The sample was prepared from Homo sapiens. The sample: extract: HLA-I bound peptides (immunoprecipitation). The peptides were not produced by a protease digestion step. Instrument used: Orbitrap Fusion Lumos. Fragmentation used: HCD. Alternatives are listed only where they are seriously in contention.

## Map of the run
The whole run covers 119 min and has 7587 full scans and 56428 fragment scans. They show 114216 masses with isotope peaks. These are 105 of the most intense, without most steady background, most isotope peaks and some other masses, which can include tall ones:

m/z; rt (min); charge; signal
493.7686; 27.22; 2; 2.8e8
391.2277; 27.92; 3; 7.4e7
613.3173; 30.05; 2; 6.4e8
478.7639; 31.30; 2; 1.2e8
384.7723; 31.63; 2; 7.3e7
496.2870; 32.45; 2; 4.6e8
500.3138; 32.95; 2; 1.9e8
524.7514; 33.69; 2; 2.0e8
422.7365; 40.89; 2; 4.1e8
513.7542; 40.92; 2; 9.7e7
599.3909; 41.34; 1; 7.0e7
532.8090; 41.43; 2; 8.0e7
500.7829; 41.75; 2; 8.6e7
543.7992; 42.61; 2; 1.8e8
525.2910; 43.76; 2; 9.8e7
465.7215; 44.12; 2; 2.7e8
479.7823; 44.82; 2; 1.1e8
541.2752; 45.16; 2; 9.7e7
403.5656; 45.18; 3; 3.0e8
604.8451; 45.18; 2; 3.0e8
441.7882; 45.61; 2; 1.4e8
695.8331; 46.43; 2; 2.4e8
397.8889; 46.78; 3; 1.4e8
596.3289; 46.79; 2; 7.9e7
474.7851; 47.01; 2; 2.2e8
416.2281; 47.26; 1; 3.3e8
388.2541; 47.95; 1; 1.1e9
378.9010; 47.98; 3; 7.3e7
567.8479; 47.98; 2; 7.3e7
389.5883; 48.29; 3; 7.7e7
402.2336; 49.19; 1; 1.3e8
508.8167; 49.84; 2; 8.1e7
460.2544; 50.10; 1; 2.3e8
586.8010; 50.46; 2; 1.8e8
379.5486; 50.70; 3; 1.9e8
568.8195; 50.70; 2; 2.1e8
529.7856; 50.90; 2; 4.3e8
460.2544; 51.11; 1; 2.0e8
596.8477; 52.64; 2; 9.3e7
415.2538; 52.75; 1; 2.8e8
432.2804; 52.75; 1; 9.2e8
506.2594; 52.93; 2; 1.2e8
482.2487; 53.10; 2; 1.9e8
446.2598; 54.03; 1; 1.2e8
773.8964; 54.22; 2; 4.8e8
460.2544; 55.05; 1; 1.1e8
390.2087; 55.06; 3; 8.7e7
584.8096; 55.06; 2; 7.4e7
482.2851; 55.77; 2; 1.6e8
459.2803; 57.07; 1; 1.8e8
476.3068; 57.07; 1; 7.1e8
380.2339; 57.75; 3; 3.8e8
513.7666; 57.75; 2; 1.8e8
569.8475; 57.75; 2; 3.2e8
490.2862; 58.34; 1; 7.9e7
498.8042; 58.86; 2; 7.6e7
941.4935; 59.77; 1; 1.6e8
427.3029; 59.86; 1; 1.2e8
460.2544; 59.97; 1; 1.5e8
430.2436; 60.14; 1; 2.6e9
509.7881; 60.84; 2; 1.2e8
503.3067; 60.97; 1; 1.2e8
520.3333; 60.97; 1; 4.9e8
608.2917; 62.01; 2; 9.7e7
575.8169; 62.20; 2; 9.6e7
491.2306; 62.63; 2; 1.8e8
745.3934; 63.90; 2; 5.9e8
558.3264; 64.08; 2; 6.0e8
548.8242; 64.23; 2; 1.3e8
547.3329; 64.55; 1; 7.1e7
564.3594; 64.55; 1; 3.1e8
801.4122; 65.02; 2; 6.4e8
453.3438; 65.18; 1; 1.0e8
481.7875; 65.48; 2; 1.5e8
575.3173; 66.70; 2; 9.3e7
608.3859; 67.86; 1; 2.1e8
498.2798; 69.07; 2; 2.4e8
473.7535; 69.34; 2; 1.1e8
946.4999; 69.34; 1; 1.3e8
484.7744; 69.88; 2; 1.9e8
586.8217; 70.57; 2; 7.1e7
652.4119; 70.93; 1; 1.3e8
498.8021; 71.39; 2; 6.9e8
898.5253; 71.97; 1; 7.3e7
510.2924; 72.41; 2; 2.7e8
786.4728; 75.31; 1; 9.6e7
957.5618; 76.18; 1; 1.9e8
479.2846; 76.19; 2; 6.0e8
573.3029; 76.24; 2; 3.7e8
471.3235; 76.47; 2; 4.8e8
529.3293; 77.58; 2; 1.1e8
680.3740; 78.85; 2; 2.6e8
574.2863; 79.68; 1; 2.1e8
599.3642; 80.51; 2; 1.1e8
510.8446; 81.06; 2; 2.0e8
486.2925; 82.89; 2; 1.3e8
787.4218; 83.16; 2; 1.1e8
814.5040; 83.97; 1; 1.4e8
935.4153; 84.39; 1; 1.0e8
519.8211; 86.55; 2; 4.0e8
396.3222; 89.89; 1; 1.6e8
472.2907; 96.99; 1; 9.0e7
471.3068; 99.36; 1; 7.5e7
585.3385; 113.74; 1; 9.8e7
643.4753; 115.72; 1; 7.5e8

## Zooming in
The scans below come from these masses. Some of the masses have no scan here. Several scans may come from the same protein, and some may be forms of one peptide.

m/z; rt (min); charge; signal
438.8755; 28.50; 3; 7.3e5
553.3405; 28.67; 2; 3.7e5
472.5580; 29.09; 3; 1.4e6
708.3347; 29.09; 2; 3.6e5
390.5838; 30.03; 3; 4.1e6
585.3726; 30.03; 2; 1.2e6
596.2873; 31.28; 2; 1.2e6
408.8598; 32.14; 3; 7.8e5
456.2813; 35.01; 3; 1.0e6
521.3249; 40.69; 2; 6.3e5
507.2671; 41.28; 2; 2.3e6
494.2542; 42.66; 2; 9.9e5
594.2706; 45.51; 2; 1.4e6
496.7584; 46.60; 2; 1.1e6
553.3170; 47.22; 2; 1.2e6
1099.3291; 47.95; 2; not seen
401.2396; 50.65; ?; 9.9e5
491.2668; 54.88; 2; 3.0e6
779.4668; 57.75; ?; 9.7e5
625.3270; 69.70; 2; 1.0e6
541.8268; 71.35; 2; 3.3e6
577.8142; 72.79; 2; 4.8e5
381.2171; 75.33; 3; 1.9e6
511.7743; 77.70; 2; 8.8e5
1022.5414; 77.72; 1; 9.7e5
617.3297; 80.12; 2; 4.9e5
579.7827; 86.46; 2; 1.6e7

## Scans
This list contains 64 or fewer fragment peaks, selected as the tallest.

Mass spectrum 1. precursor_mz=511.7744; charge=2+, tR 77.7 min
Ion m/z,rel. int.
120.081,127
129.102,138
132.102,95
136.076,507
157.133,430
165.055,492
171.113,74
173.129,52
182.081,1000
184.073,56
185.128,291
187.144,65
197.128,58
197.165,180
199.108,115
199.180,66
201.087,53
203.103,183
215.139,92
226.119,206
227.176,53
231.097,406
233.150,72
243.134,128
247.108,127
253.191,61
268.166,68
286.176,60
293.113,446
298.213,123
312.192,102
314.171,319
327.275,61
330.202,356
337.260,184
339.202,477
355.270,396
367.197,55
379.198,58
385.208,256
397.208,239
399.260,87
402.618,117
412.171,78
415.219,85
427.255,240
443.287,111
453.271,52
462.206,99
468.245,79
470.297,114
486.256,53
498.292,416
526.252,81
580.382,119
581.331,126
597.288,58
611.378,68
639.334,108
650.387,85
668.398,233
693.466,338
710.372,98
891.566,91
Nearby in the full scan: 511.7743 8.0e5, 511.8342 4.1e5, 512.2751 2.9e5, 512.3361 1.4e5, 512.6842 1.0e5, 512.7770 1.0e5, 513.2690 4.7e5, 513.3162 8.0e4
Matched peaks: 182.081 y1 +Y | 412.171 y3 +TE | 185.128 b2 +AL | 298.213 b3 +I | 427.255 b4 +E | 498.292 b5 +A | 611.378 b6 +I | 293.113 y2-H2O | 157.133 a2 | 399.260 a4 | 470.297 a5 | 268.166 internal-AIT-H2O | 286.176 internal-AIT | 314.171 internal-IEA | 415.219 internal-EAIT | 136.076 immonium Y
Possible peptides:
1. ALIEAITEY: very high
Protein: Diablo IAP-binding mitochondrial protein (DIABLO, Q9NR28)
Probable co-eluting peptide: KLIPQLPTL (2+, m/z 511.83): 132.102 y1 | 233.150 y2 | 330.202 y3 | 355.270 b3 | 443.287 y4 | 580.382 b5 | 668.398 y6 | 693.466 b6 | 891.566 b8

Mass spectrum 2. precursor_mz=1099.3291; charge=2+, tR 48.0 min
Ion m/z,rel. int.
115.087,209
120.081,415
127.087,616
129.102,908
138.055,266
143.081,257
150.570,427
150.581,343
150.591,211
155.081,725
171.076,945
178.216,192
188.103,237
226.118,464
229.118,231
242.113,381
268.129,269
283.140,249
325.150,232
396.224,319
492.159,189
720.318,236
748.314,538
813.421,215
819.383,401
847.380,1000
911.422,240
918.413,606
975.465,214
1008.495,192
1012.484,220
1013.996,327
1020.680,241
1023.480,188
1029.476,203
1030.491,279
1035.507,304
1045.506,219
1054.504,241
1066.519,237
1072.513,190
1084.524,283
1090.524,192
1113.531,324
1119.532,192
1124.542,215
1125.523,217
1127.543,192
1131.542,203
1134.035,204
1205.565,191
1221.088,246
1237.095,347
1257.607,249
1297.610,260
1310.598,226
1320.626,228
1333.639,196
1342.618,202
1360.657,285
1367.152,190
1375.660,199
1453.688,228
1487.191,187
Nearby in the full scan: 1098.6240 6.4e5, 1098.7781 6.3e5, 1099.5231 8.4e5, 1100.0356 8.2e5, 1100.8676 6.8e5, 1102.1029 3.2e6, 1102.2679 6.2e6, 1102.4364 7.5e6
Matched peaks: none
Possible peptides: no confident match

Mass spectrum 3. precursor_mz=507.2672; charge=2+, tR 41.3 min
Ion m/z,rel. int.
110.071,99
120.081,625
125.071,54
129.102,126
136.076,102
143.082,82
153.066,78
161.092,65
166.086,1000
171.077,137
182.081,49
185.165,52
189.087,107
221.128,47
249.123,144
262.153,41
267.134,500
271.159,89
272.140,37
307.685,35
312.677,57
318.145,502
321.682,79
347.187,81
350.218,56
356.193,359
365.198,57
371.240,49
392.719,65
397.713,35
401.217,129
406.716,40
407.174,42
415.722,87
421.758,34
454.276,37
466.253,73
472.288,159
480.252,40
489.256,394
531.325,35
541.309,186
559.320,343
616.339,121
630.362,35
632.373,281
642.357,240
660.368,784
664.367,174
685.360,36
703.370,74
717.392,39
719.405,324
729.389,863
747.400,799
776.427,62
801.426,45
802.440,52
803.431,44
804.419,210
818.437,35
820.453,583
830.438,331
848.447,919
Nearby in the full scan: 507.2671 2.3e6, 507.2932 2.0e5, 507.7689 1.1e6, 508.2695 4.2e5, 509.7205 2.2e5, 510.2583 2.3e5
Matched peaks: 166.086 y1 +F | 267.134 y2 +T | 371.240 b3 +RLT | 472.288 b4 +T | 559.320 b5 +S | 660.368 b6 +T | 747.400 b7 +S | 848.447 b8 +T | 249.123 y2-H2O | 454.276 b4-H2O | 541.309 b5-H2O | 271.159 b5-H2O++ | 642.357 b6-H2O | 321.682 b6-H2O++ | 729.389 b7-H2O | 365.198 b7-H2O++ | 830.438 b8-H2O | 415.722 b8-H2O++ | 531.325 a5 | 632.373 a6 | 719.405 a7 | 820.453 a8 | 161.092 internal-TS-CO | 171.077 internal-TS-H2O | 189.087 internal-TS | 120.081 immonium F
Possible peptides:
1. RLTTSTSTF: very high
Protein: BCL2/adenovirus E1B 19 kDa protein-interacting protein 3 (BNIP3, Q12983)

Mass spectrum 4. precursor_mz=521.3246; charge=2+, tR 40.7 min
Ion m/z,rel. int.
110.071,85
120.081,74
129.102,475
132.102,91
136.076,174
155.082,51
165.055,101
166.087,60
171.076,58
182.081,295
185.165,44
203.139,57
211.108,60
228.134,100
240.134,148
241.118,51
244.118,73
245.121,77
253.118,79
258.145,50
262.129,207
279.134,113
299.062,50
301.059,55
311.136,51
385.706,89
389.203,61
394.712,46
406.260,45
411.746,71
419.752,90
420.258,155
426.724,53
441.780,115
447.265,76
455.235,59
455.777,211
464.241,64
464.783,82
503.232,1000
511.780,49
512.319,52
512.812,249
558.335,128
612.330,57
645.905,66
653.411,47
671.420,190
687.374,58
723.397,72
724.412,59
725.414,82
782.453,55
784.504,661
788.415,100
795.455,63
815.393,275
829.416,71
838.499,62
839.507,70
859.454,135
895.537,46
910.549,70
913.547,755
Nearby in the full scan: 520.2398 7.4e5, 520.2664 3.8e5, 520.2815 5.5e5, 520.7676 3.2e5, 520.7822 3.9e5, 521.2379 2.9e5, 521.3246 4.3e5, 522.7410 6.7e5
Matched peaks: 132.102 y1 +L | 203.139 y2 +A | 558.335 y5 +RQA | 671.420 y6 +I | 784.504 y7 +L | 913.547 y8 +E | 258.145 b2 +KE | 839.507 b7 | 420.258 b7++ | 910.549 b8 +A | 455.777 b8++ | 895.537 y8-H2O | 240.134 b2-H2O | 241.118 b2-NH3 | 411.746 b7-NH3++ | 447.265 b8-NH3++ | 512.319 precursor-H2O++ | 512.812 precursor-NH3++
Possible peptides:
1. KELIRQAAL: very high
Protein: Nuclear factor NF-kappa-B p105 subunit (NFKB1, P19838)

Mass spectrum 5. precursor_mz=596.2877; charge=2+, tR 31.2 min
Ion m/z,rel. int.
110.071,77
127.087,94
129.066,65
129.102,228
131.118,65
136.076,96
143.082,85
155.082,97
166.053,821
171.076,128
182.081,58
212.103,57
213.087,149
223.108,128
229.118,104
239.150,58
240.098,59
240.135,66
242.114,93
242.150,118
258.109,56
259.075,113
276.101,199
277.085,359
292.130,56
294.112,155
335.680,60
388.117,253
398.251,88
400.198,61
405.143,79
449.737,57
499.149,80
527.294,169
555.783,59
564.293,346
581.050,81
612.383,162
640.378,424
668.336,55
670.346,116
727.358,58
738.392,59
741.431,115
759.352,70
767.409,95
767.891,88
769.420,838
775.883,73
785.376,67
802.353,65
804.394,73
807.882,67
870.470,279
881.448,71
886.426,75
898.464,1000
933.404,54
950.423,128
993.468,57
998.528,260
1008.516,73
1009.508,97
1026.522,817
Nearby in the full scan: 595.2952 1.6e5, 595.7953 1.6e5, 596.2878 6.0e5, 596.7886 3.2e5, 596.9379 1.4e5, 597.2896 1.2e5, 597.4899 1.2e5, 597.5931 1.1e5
Matched peaks: 166.053 y1 +M[+15.9949] | 294.112 y2 +Q | 950.423 y7 | 242.150 b2 +LQ | 398.251 b3 +R | 527.294 b4 +E | 640.378 b5 +L | 769.420 b6 +E | 898.464 b7 +E | 449.737 b7++ | 1026.522 b8 +Q | 276.101 y2-H2O | 277.085 y2-NH3 | 405.143 y3-H2O | 886.426 y7-CH4SO | 933.404 y7-NH3 | 1008.516 b8-H2O | 612.383 a5 | 870.470 a7 | 998.528 a8 | 240.098 internal-EQ-H2O | 258.109 internal-EQ
Possible peptides:
1. LQRELEEQM[+15.9949]: very high
Protein: Cingulin-like protein 1 (CGNL1, Q0VF96)

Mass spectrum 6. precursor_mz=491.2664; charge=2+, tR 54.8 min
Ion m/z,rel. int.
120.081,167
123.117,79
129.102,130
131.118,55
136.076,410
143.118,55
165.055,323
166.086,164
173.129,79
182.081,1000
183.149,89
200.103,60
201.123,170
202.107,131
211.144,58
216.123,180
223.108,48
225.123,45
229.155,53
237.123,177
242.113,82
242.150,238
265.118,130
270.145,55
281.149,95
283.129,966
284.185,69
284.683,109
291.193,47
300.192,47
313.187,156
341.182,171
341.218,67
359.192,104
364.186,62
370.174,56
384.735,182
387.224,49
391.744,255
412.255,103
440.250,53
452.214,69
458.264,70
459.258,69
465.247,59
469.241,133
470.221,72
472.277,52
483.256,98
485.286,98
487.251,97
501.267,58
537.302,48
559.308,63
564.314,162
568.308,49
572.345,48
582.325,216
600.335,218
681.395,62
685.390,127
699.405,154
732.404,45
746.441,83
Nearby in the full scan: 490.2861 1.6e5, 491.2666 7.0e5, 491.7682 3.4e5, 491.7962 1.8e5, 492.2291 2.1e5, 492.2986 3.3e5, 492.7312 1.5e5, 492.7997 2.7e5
Matched peaks: 182.081 y1 +Y | 283.129 y2 +T | 242.150 b2 +IQ | 313.187 b3 +A | 501.267 b5 +ST | 600.335 b6 +V | 699.405 b7 +V | 265.118 y2-H2O | 364.186 y3-H2O | 225.123 b2-NH3 | 483.256 b5-H2O | 582.325 b6-H2O | 681.395 b7-H2O | 173.129 internal-TV-CO | 200.103 internal-QA | 201.123 internal-TV | 300.192 internal-TVV | 359.192 internal-ASTV | 387.224 internal-STVV | 136.076 immonium Y
Possible peptides:
1. IQASTVVTY: very high
Protein: Vacuolar protein sorting-associated protein 29 (VPS29, Q9UBQ0)

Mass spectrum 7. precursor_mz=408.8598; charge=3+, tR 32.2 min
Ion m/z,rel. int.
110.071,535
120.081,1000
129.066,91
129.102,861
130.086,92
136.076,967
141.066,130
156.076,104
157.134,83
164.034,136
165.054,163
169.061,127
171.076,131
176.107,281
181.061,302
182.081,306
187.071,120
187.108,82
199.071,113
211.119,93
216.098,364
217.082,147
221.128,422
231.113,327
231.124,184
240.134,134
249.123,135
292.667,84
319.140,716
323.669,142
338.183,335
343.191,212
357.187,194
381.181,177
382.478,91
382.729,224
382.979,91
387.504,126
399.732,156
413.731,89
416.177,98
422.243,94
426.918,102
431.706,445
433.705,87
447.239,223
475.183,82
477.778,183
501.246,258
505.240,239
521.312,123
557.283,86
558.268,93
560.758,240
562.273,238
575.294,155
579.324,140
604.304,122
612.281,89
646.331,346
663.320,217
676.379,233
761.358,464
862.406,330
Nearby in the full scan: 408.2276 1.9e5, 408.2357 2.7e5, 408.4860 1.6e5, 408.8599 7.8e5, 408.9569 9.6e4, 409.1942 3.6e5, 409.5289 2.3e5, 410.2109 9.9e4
Matched peaks: 182.081 y1 +Y | 319.140 y2 +H | 447.239 y3 +K | 575.294 y4 +Q | 646.331 y5 +A | 323.669 y5++ | 761.358 y6 +D | 381.181 y6++ | 862.406 y7 +T | 431.706 y7++ | 505.240 y8++ +F | 216.098 b2 +SQ | 557.283 y4-H2O | 558.268 y4-NH3 | 560.758 y9-NH3++ | 199.071 b2-NH3 | 187.071 internal-DA | 217.082 internal-TD | 221.128 internal-FT-CO | 231.113 internal-FT-H2O | 249.123 internal-FT | 416.177 internal-TDAQ | 110.071 immonium H | 120.081 immonium F | 136.076 immonium Y
Possible peptides:
1. SQFTDAQKHY: very high
Protein: Desmoplakin (DSP, P15924)

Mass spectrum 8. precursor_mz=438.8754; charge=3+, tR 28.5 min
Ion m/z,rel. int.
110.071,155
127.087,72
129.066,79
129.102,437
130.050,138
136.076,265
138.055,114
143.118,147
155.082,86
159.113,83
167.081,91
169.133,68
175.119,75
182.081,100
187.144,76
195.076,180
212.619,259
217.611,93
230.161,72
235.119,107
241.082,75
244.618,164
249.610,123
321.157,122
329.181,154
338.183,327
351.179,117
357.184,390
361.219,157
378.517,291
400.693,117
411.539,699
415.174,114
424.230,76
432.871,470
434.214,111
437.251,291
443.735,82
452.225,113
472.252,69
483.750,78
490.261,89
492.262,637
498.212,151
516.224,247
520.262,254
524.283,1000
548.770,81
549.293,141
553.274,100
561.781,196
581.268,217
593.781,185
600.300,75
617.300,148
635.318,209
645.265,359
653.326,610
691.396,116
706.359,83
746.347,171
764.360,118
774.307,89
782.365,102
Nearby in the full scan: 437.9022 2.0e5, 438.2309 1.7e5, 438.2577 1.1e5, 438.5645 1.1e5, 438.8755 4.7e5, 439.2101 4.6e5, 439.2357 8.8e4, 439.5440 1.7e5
Matched peaks: 182.081 y1 +Y | 338.183 y2 +R | 437.251 y3 +V | 524.283 y4 +S | 653.326 y5 +E | 782.365 y6 +E | 520.262 y8++ +RT | 593.781 y9++ +M[+15.9949] | 321.157 y2-NH3 | 635.318 y5-H2O | 764.360 y6-H2O | 561.781 y9-CH4SO++ | 415.174 b3-NH3 | 516.224 b4-NH3 | 645.265 b5-NH3 | 774.307 b6-NH3 | 432.871 precursor-H2O+++ | 472.252 internal-ESVR | 136.076 immonium Y
Possible peptides:
1. QM[+15.9949]RTEESVRY: very high
Protein: Desmoplakin (DSP, P15924)

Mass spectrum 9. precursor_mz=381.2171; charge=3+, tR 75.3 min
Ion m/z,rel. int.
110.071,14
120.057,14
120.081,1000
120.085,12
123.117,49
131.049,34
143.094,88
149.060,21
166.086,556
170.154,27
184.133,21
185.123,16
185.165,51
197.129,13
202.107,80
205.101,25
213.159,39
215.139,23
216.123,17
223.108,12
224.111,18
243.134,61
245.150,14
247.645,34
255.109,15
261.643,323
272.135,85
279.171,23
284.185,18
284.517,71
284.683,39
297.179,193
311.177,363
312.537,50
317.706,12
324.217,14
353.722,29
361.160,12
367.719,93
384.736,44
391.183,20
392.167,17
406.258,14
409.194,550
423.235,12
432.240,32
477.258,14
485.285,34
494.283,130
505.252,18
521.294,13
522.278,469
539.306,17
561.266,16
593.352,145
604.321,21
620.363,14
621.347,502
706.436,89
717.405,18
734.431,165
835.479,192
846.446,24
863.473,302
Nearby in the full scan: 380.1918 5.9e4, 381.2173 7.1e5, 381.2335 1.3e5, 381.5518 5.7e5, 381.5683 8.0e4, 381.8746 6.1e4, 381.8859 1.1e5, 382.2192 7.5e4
Matched peaks: 166.086 y1 +F | 279.171 y2 +L | 521.294 y4 +LE | 620.363 y5 +V | 272.135 b2 +RD | 409.194 b3 +H | 205.101 b3++ | 522.278 b4 +I | 261.643 b4++ | 621.347 b5 +V | 311.177 b5++ | 734.431 b6 +L | 367.719 b6++ | 863.473 b7 +E | 432.240 b7++ | 255.109 b2-NH3 | 391.183 b3-H2O | 392.167 b3-NH3 | 505.252 b4-NH3 | 604.321 b5-NH3 | 717.405 b6-NH3 | 846.446 b7-NH3 | 423.235 b7-H2O++ | 494.283 a4 | 593.352 a5 | 706.436 a6 | 835.479 a7 | 185.165 internal-IV-CO | 213.159 internal-IV | 215.139 internal-LE-CO | 243.134 internal-LE | 110.071 immonium H | 120.081 immonium F
Possible peptides:
1. RDHIVLELF: very high
Protein: Transmembrane protein 45B (TMEM45B, Q96B21)

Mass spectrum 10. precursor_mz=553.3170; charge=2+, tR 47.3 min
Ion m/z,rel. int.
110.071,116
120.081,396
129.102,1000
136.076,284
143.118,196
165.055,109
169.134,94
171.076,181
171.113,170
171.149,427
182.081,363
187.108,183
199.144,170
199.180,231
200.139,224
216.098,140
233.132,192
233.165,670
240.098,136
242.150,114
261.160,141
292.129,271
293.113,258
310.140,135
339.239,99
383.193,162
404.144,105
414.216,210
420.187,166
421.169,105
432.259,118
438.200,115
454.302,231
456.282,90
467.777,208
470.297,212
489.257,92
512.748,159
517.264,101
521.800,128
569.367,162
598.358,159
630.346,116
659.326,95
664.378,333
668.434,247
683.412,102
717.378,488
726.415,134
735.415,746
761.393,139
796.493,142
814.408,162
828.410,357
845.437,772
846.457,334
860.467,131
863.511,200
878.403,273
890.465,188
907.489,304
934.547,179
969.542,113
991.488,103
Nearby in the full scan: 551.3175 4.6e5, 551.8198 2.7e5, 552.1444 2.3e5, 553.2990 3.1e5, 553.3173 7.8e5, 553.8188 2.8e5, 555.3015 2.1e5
Matched peaks: 182.081 y1 +Y | 310.140 y2 +Q | 438.200 y3 +Q | 907.489 y7 | 199.144 b2 +VV | 456.282 b4 +KE | 569.367 b5 +L | 668.434 b6 +V | 796.493 b7 +Q | 292.129 y2-H2O | 293.113 y2-NH3 | 420.187 y3-H2O | 421.169 y3-NH3 | 890.465 y7-NH3 | 171.149 a2 | 470.297 internal-VKEL | 136.076 immonium Y
Possible peptides:
1. VVKELVQQY: very high
Protein: BRISC and BRCA1-A complex member 2 (BABAM2, Q9NXR7)

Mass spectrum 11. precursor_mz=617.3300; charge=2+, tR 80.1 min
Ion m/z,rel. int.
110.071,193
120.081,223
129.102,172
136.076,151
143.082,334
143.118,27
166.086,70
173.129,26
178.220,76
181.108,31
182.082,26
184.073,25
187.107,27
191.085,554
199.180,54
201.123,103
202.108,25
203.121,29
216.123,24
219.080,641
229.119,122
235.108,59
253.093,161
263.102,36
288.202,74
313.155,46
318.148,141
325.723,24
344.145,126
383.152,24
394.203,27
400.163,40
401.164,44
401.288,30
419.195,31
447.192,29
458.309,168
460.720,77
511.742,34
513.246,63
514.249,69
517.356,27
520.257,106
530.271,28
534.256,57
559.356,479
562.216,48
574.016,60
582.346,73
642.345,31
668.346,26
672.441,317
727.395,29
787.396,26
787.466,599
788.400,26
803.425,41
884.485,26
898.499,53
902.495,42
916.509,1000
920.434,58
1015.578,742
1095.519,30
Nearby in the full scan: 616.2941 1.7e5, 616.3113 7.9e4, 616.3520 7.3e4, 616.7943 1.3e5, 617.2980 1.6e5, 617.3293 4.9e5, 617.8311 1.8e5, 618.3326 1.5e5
Matched peaks: 288.202 y2 +RL | 401.288 y3 +L | 458.309 y4 +G | 559.356 y5 +T | 672.441 y6 +I | 787.466 y7 +D | 916.509 y8 +E | 1015.578 y9 +V | 219.080 b2 +SM | 318.148 b3 +V | 447.192 b4 +E | 562.216 b5 +D | 898.499 y8-H2O | 191.085 a2 | 419.195 a4 | 201.123 internal-VE-CO | 229.119 internal-VE | 344.145 internal-VED
Possible peptides:
1. SMVEDITGLRL: very high
Protein: Desmoplakin (DSP, P15924)

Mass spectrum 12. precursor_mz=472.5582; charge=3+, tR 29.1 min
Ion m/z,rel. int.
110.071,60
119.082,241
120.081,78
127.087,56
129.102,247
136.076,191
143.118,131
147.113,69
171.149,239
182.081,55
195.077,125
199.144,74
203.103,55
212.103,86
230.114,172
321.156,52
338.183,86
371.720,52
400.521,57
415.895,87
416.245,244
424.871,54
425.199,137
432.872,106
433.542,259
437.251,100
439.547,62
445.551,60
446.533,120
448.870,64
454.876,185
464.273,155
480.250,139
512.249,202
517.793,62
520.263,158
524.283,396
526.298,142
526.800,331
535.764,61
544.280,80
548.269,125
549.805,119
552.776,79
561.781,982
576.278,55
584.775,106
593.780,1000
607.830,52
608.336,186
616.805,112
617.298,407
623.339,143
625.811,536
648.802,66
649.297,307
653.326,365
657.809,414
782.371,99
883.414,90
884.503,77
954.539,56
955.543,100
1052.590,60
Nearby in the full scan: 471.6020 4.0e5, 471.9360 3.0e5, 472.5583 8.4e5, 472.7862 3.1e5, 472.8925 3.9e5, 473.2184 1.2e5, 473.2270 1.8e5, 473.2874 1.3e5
Compared with scan 8, the neutral mass is about 101.05 Da heavier. Recurring here: scan 8's y1, y2, y3, y4, y5, y6, y8++ and y9++.
Matched peaks: 182.081 y1 +Y | 338.183 y2 +R | 437.251 y3 +V | 524.283 y4 +S | 653.326 y5 +E | 782.371 y6 +E | 883.414 y7 +T | 520.263 y8++ +R | 593.780 y9++ +M[+15.9949] | 657.809 y10++ +Q | 230.114 b2 +TQ | 321.156 y2-NH3 | 561.781 y9-CH4SO++ | 584.775 y9-H2O++ | 625.811 y10-CH4SO++ | 648.802 y10-H2O++ | 649.297 y10-NH3++ | 212.103 b2-H2O | 136.076 immonium Y
Possible peptides:
1. TQM[+15.9949]RTEESVRY: very high
Protein: Desmoplakin (DSP, P15924)

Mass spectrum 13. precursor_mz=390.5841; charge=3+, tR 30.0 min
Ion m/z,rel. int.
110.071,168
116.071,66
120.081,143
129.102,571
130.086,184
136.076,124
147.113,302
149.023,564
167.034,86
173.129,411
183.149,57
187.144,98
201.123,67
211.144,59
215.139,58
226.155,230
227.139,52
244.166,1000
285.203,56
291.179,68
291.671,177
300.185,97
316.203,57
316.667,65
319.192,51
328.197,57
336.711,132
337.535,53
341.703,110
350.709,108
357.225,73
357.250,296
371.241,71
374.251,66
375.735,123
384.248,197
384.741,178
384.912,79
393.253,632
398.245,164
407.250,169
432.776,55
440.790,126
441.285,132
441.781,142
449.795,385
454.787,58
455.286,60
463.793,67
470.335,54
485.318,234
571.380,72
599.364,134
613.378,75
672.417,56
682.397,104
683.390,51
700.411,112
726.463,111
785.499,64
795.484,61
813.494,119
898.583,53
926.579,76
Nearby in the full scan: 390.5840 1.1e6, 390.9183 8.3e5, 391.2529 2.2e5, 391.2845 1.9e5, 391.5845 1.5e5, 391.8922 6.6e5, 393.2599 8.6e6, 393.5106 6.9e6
Matched peaks: 147.113 y1 +K | 244.166 y2 +P | 357.250 y3 +L | 470.335 y4 +I | 571.380 y5 +T | 201.123 b2 +SL | 357.225 b3 +R | 485.318 b4 +K | 599.364 b5 +N | 300.185 b5++ | 700.411 b6 +T | 350.709 b6++ | 813.494 b7 +I | 407.250 b7++ | 926.579 b8 +L | 463.793 b8++ | 129.102 y1-H2O | 130.086 y1-NH3 | 226.155 y2-H2O | 227.139 y2-NH3 | 291.179 b5-H2O++ | 291.671 b5-NH3++ | 682.397 b6-H2O | 683.390 b6-NH3 | 341.703 b6-H2O++ | 795.484 b7-H2O | 398.245 b7-H2O++ | 454.787 b8-H2O++ | 173.129 a2 | 672.417 a6 | 785.499 a7 | 898.583 a8 | 384.912 precursor-NH3+++ | 183.149 internal-LP-CO | 187.144 internal-TI-CO | 211.144 internal-LP | 215.139 internal-TI | 285.203 internal-RK | 455.286 b8-H2O++ 13C
Possible peptides:
1. SLRKNTILPK: very high
Protein: Small ribosomal subunit protein uS14m (MRPS14, O60783)

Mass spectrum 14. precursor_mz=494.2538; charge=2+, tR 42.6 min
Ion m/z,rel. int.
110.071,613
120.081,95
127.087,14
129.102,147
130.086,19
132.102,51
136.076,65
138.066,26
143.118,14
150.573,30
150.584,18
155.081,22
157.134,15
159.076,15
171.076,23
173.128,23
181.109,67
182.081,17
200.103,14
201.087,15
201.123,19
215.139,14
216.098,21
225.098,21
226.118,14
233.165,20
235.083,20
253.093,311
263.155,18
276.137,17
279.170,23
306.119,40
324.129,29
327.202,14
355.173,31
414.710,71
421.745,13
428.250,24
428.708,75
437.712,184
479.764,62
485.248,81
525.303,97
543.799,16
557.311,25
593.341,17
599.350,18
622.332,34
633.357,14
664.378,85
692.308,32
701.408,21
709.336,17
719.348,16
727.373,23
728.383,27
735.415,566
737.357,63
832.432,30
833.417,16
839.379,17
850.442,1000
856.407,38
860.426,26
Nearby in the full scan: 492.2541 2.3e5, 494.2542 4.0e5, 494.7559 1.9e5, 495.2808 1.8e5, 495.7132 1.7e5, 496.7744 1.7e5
Matched peaks: 132.102 y1 +L | 279.170 y2 +F | 593.341 y5 +RTG | 664.378 y6 +A | 735.415 y7 +A | 850.442 y8 +D | 253.093 b2 +HD | 324.129 b3 +A | 276.137 b5++ +AR | 709.336 b7 +TG | 355.173 b7++ | 856.407 b8 +F | 428.708 b8++ | 832.432 y8-H2O | 833.417 y8-NH3 | 235.083 b2-H2O | 306.119 b3-H2O | 692.308 b7-NH3 | 839.379 b8-NH3 | 225.098 a2 | 485.248 precursor-H2O++ | 159.076 internal-TG | 110.071 immonium H | 120.081 immonium F
Possible peptides:
1. HDAARTGFL: very high
Protein: Cyclin-dependent kinase 4 inhibitor D (CDKN2D, P55273)

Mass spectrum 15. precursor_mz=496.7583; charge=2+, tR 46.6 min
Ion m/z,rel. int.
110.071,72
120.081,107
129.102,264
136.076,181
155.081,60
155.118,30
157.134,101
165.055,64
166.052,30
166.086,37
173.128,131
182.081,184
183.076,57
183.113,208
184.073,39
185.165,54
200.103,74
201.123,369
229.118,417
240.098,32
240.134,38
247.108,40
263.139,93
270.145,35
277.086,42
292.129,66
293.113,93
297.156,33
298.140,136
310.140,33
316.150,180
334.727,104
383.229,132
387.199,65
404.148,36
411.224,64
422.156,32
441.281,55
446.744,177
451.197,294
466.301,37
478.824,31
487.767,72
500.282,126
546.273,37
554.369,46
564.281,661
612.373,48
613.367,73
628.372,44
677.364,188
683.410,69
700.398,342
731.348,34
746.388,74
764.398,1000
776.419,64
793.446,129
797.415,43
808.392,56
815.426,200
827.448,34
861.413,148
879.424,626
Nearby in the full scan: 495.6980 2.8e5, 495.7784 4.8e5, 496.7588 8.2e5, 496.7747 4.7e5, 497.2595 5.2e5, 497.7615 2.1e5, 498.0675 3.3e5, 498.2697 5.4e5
Matched peaks: 166.052 y1 +M[+15.9949] | 451.197 y3 +RE | 564.281 y4 +I | 677.364 y5 +L | 764.398 y6 +S | 879.424 y7 +D | 229.118 b2 +LD | 316.150 b3 +S | 277.086 y2-H2O | 387.199 y3-CH4SO | 500.282 y4-CH4SO | 546.273 y4-H2O | 613.367 y5-CH4SO | 700.398 y6-CH4SO | 746.388 y6-H2O | 815.426 y7-CH4SO | 861.413 y7-H2O | 298.140 b3-H2O | 411.224 b4-H2O | 201.123 a2
Possible peptides:
1. LDSLIREM[+15.9949]: very high
Protein: Desmoplakin (DSP, P15924)

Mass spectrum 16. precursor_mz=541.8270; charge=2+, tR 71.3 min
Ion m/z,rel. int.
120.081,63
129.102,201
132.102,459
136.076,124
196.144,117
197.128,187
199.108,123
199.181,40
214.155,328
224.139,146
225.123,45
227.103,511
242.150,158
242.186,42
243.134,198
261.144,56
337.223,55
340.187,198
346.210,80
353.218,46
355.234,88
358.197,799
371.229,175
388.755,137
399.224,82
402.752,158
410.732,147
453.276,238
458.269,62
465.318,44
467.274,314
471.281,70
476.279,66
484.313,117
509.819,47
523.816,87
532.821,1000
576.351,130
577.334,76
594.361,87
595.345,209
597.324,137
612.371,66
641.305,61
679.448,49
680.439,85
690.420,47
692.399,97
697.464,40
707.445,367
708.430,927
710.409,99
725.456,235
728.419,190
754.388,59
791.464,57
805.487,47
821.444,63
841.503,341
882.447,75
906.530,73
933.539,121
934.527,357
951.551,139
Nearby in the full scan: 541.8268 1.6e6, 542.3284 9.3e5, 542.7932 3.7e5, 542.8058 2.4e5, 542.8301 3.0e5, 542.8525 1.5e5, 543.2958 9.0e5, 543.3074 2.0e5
Matched peaks: 132.102 y1 +L | 261.144 y2 +E | 358.197 y3 +P | 471.281 y4 +L | 728.419 y6 +KE | 841.503 y7 +I | 242.150 b2 +QL | 355.234 b3 +I | 612.371 b5 +KE | 725.456 b6 +L | 951.551 b8 +PE | 476.279 b8++ | 243.134 y2-H2O | 340.187 y3-H2O | 710.409 y6-H2O | 224.139 b2-H2O | 225.123 b2-NH3 | 337.223 b3-H2O | 465.318 b4-H2O | 594.361 b5-H2O | 595.345 b5-NH3 | 707.445 b6-H2O | 708.430 b6-NH3 | 805.487 b7-NH3 | 402.752 b7-H2O++ | 933.539 b8-H2O | 934.527 b8-NH3 | 467.274 b8-H2O++ | 214.155 a2 | 697.464 a6 | 532.821 precursor-H2O++ | 199.108 internal-PE-CO | 227.103 internal-PE | 242.186 internal-IK | 353.218 internal-IKE-H2O | 371.229 internal-IKE | 484.313 internal-LIKE
Possible peptides:
1. QLIKELPEL: very high
Protein: Programmed cell death 6-interacting protein (PDCD6IP, Q8WUM4)

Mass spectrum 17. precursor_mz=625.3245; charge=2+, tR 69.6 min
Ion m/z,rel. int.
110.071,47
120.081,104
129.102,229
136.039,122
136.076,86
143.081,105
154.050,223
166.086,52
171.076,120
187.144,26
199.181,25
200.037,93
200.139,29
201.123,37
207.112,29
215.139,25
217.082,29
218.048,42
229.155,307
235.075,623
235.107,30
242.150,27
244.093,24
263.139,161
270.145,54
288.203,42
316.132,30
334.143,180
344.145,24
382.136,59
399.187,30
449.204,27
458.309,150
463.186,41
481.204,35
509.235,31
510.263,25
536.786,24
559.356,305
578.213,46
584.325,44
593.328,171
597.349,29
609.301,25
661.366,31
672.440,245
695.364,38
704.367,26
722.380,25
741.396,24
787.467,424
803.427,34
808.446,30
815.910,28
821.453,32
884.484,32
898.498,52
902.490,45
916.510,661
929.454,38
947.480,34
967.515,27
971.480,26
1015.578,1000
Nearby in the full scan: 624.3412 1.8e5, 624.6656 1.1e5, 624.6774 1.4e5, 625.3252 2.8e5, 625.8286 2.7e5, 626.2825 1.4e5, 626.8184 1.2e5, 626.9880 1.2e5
Against scan 11, the neutral mass is about 15.99 Da heavier. The peaks in common include scan 11's y2, y4, y5, y6, y7, y8 and y9. Shifted by that mass: scan 11's b2 to 235.075, b3 to 334.143, b4 to 463.186, b5 to 578.213.
Matched peaks: 288.203 y2 +RL | 458.309 y4 +GL | 559.356 y5 +T | 672.440 y6 +I | 787.467 y7 +D | 916.510 y8 +E | 1015.578 y9 +V | 235.075 b2 +SM[+15.9949] | 334.143 b3 +V | 463.186 b4 +E | 578.213 b5 +D | 898.498 y8-H2O | 171.076 b2-CH4SO | 270.145 b3-CH4SO | 316.132 b3-H2O | 399.187 b4-CH4SO | 593.328 precursor-CH4SO++ | 187.144 internal-IT-CO | 215.139 internal-IT | 344.145 internal-VED
Possible peptides:
1. SM[+15.9949]VEDITGLRL: very high
Protein: Desmoplakin (DSP, P15924)

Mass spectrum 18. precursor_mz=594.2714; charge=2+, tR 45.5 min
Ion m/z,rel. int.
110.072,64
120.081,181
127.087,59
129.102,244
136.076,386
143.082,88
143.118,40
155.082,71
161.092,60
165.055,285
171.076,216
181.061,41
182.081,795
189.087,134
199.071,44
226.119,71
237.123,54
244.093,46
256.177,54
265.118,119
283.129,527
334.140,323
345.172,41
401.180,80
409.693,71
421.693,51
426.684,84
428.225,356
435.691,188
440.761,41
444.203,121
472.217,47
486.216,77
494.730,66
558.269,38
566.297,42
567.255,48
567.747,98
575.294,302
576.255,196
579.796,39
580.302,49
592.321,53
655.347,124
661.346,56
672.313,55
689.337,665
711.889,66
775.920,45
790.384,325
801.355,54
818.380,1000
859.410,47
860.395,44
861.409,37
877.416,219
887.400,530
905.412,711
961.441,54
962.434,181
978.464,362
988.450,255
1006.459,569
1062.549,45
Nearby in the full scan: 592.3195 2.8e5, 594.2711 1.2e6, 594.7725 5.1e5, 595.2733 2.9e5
Matched peaks: 182.081 y1 +Y | 283.129 y2 +T | 256.177 b2 +RV | 428.225 b4 +GD | 575.294 b5 +F | 689.337 b6 +N | 345.172 b6++ | 818.380 b7 +E | 409.693 b7++ | 905.412 b8 +S | 1006.459 b9 +T | 265.118 y2-H2O | 558.269 b5-NH3 | 672.313 b6-NH3 | 801.355 b7-NH3 | 401.180 b7-NH3++ | 887.400 b8-H2O | 444.203 b8-H2O++ | 988.450 b9-H2O | 494.730 b9-H2O++ | 661.346 a6 | 790.384 a7 | 877.416 a8 | 978.464 a9 | 161.092 internal-ST-CO | 171.076 internal-ST-H2O | 189.087 internal-ST | 244.093 internal-NE | 120.081 immonium F | 136.076 immonium Y
Possible peptides:
1. RVGDFNESTY: very high
Protein: Beta-ureidopropionase (UPB1, Q9UBR1)

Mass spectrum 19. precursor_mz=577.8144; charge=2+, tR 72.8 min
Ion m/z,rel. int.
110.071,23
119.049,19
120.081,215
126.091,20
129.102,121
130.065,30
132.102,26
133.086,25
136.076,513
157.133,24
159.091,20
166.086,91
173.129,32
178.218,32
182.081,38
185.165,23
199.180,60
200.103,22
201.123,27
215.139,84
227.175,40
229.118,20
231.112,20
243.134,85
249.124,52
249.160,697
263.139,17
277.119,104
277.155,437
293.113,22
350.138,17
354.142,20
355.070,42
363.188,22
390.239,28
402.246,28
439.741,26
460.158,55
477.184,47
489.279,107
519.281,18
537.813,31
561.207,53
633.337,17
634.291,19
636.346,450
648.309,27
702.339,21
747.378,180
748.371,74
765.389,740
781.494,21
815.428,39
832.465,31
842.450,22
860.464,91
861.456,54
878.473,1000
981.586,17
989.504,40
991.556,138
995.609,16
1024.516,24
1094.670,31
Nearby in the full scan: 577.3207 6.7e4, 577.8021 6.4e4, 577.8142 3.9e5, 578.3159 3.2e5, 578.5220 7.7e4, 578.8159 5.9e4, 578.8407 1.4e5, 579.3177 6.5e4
Matched peaks: 132.102 y1 +L | 402.246 y3 +RN | 489.279 y4 +S | 636.346 y5 +F | 765.389 y6 +E | 878.473 y7 +I | 439.741 y7++ | 991.556 y8 +L | 277.155 b2 +YL | 390.239 b3 +I | 519.281 b4 +E | 229.118 y2-NH3 | 747.378 y6-H2O | 860.464 y7-H2O | 249.160 a2 | 199.180 internal-LI-CO | 215.139 internal-IE-CO | 227.175 internal-LI | 243.134 internal-IE | 249.124 internal-EF-CO | 277.119 internal-EF | 120.081 immonium F | 136.076 immonium Y
Possible peptides:
1. YLIEFSRNL: very high
Protein: Cingulin-like protein 1 (CGNL1, Q0VF96)

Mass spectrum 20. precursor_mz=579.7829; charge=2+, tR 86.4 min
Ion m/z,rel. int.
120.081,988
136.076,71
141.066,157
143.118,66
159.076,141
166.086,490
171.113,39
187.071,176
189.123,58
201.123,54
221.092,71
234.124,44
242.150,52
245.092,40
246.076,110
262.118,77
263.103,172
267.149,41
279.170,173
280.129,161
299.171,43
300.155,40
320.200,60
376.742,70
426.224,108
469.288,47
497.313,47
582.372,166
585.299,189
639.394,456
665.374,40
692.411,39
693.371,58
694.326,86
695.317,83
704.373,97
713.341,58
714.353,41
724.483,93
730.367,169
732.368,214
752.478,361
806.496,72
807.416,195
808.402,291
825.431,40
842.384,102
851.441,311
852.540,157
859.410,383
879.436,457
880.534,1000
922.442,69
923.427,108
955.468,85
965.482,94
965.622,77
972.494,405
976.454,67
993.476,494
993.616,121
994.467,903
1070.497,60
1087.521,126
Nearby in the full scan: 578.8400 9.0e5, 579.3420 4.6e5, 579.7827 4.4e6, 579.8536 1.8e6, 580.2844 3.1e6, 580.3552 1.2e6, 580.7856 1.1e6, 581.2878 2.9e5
Matched peaks: 166.086 y1 +F | 280.129 y2 +N | 730.367 y5 +RFF | 859.410 y6 +E | 972.494 y7 +L | 1087.521 y8 +D | 187.071 b2 +AD | 300.155 b3 +L | 585.299 b5 +ER | 732.368 b6 +F | 879.436 b7 +F | 993.476 b8 +N | 262.118 y2-H2O | 263.103 y2-NH3 | 713.341 y5-NH3 | 842.384 y6-NH3 | 955.468 y7-NH3 | 1070.497 y8-NH3 | 714.353 b6-H2O | 976.454 b8-NH3 | 159.076 a2 | 704.373 a6 | 851.441 a7 | 965.482 a8 | 120.081 immonium F
Possible peptides:
1. ADLERFFNF: very high
Protein: Protein FAM110A (FAM110A, Q9BQ89)

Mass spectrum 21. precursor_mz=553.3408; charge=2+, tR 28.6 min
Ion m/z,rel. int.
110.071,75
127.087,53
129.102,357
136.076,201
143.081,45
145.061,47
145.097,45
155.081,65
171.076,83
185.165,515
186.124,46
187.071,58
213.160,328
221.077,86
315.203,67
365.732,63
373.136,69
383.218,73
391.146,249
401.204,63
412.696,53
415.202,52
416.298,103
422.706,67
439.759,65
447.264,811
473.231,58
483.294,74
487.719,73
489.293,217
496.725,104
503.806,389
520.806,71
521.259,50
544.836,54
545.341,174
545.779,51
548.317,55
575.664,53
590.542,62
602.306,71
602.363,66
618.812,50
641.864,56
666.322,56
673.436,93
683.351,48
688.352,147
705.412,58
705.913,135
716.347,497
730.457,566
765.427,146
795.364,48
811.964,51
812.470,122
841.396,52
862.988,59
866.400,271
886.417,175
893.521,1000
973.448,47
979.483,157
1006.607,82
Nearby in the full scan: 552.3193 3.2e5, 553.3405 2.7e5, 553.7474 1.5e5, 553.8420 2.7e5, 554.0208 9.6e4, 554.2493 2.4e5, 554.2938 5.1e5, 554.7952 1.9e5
Matched peaks: 416.298 y3 +LRK | 545.341 y4 +E | 673.436 y5 +K | 730.457 y6 +G | 365.732 y6++ | 893.521 y7 +Y | 447.264 y7++ | 1006.607 y8 +L | 503.806 y8++ | 213.160 b2 +VL | 129.102 y1-H2O | 185.165 a2 | 186.124 internal-GK | 136.076 immonium Y
Possible peptides:
1. VLYGKELRK: very high
Protein: Beta-ureidopropionase (UPB1, Q9UBR1)
Probable co-eluting peptide: KLAEQAERY (2+, m/z 554.29): 666.322 y5 | 795.364 y6 | 866.400 y7 | 979.483 y8

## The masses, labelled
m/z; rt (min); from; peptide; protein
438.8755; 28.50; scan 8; QM[+15.9949]RTEESVRY; DSP
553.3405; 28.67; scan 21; VLYGKELRK; UPB1
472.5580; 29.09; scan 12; TQM[+15.9949]RTEESVRY; DSP
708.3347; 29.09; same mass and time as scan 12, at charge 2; TQM[+15.9949]RTEESVRY; DSP
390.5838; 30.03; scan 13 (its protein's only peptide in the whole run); SLRKNTILPK; MRPS14 (rests on one peptide)
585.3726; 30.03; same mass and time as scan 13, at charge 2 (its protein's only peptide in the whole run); SLRKNTILPK; MRPS14 (rests on one peptide)
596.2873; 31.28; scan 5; LQRELEEQM[+15.9949]; CGNL1
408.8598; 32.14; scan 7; SQFTDAQKHY; DSP
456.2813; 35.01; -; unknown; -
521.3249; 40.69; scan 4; KELIRQAAL; NFKB1
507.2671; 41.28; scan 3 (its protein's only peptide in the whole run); RLTTSTSTF; BNIP3 (rests on one peptide)
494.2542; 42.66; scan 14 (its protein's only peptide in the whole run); HDAARTGFL; CDKN2D (rests on one peptide)
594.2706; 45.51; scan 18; RVGDFNESTY; UPB1
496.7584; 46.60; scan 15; LDSLIREM[+15.9949]; DSP
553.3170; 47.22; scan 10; VVKELVQQY; BABAM2
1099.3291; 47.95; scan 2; unknown; -
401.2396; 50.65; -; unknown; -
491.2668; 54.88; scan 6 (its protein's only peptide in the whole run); IQASTVVTY; VPS29 (rests on one peptide)
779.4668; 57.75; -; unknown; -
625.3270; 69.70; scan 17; SM[+15.9949]VEDITGLRL; DSP
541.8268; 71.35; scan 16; QLIKELPEL; PDCD6IP
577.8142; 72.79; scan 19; YLIEFSRNL; CGNL1
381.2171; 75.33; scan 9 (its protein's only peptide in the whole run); RDHIVLELF; TMEM45B (rests on one peptide)
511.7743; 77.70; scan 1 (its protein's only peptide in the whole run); ALIEAITEY; DIABLO (rests on one peptide)
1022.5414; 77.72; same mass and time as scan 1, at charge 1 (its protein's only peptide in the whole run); ALIEAITEY; DIABLO (rests on one peptide)
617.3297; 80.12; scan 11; SMVEDITGLRL; DSP
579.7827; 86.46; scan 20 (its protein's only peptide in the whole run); ADLERFFNF; FAM110A (rests on one peptide)

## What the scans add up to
- Scans 5 and 19: 2 peptides of Cingulin-like protein 1 (CGNL1, Q0VF96). These scans cover residues 403-411 and 1232-1240 of its 1302 residues.
- Scans 7, 8, 11, 12, 15 and 17: 5 peptides of Desmoplakin (DSP, P15924). These scans cover residues 121-128, 610-619, 1455-1465 and 2792-2802 of its 2871 residues.
- Scans 18 and 21: 2 peptides of Beta-ureidopropionase (UPB1, Q9UBR1). These scans cover residues 28-36 and 201-210 of its 384 residues.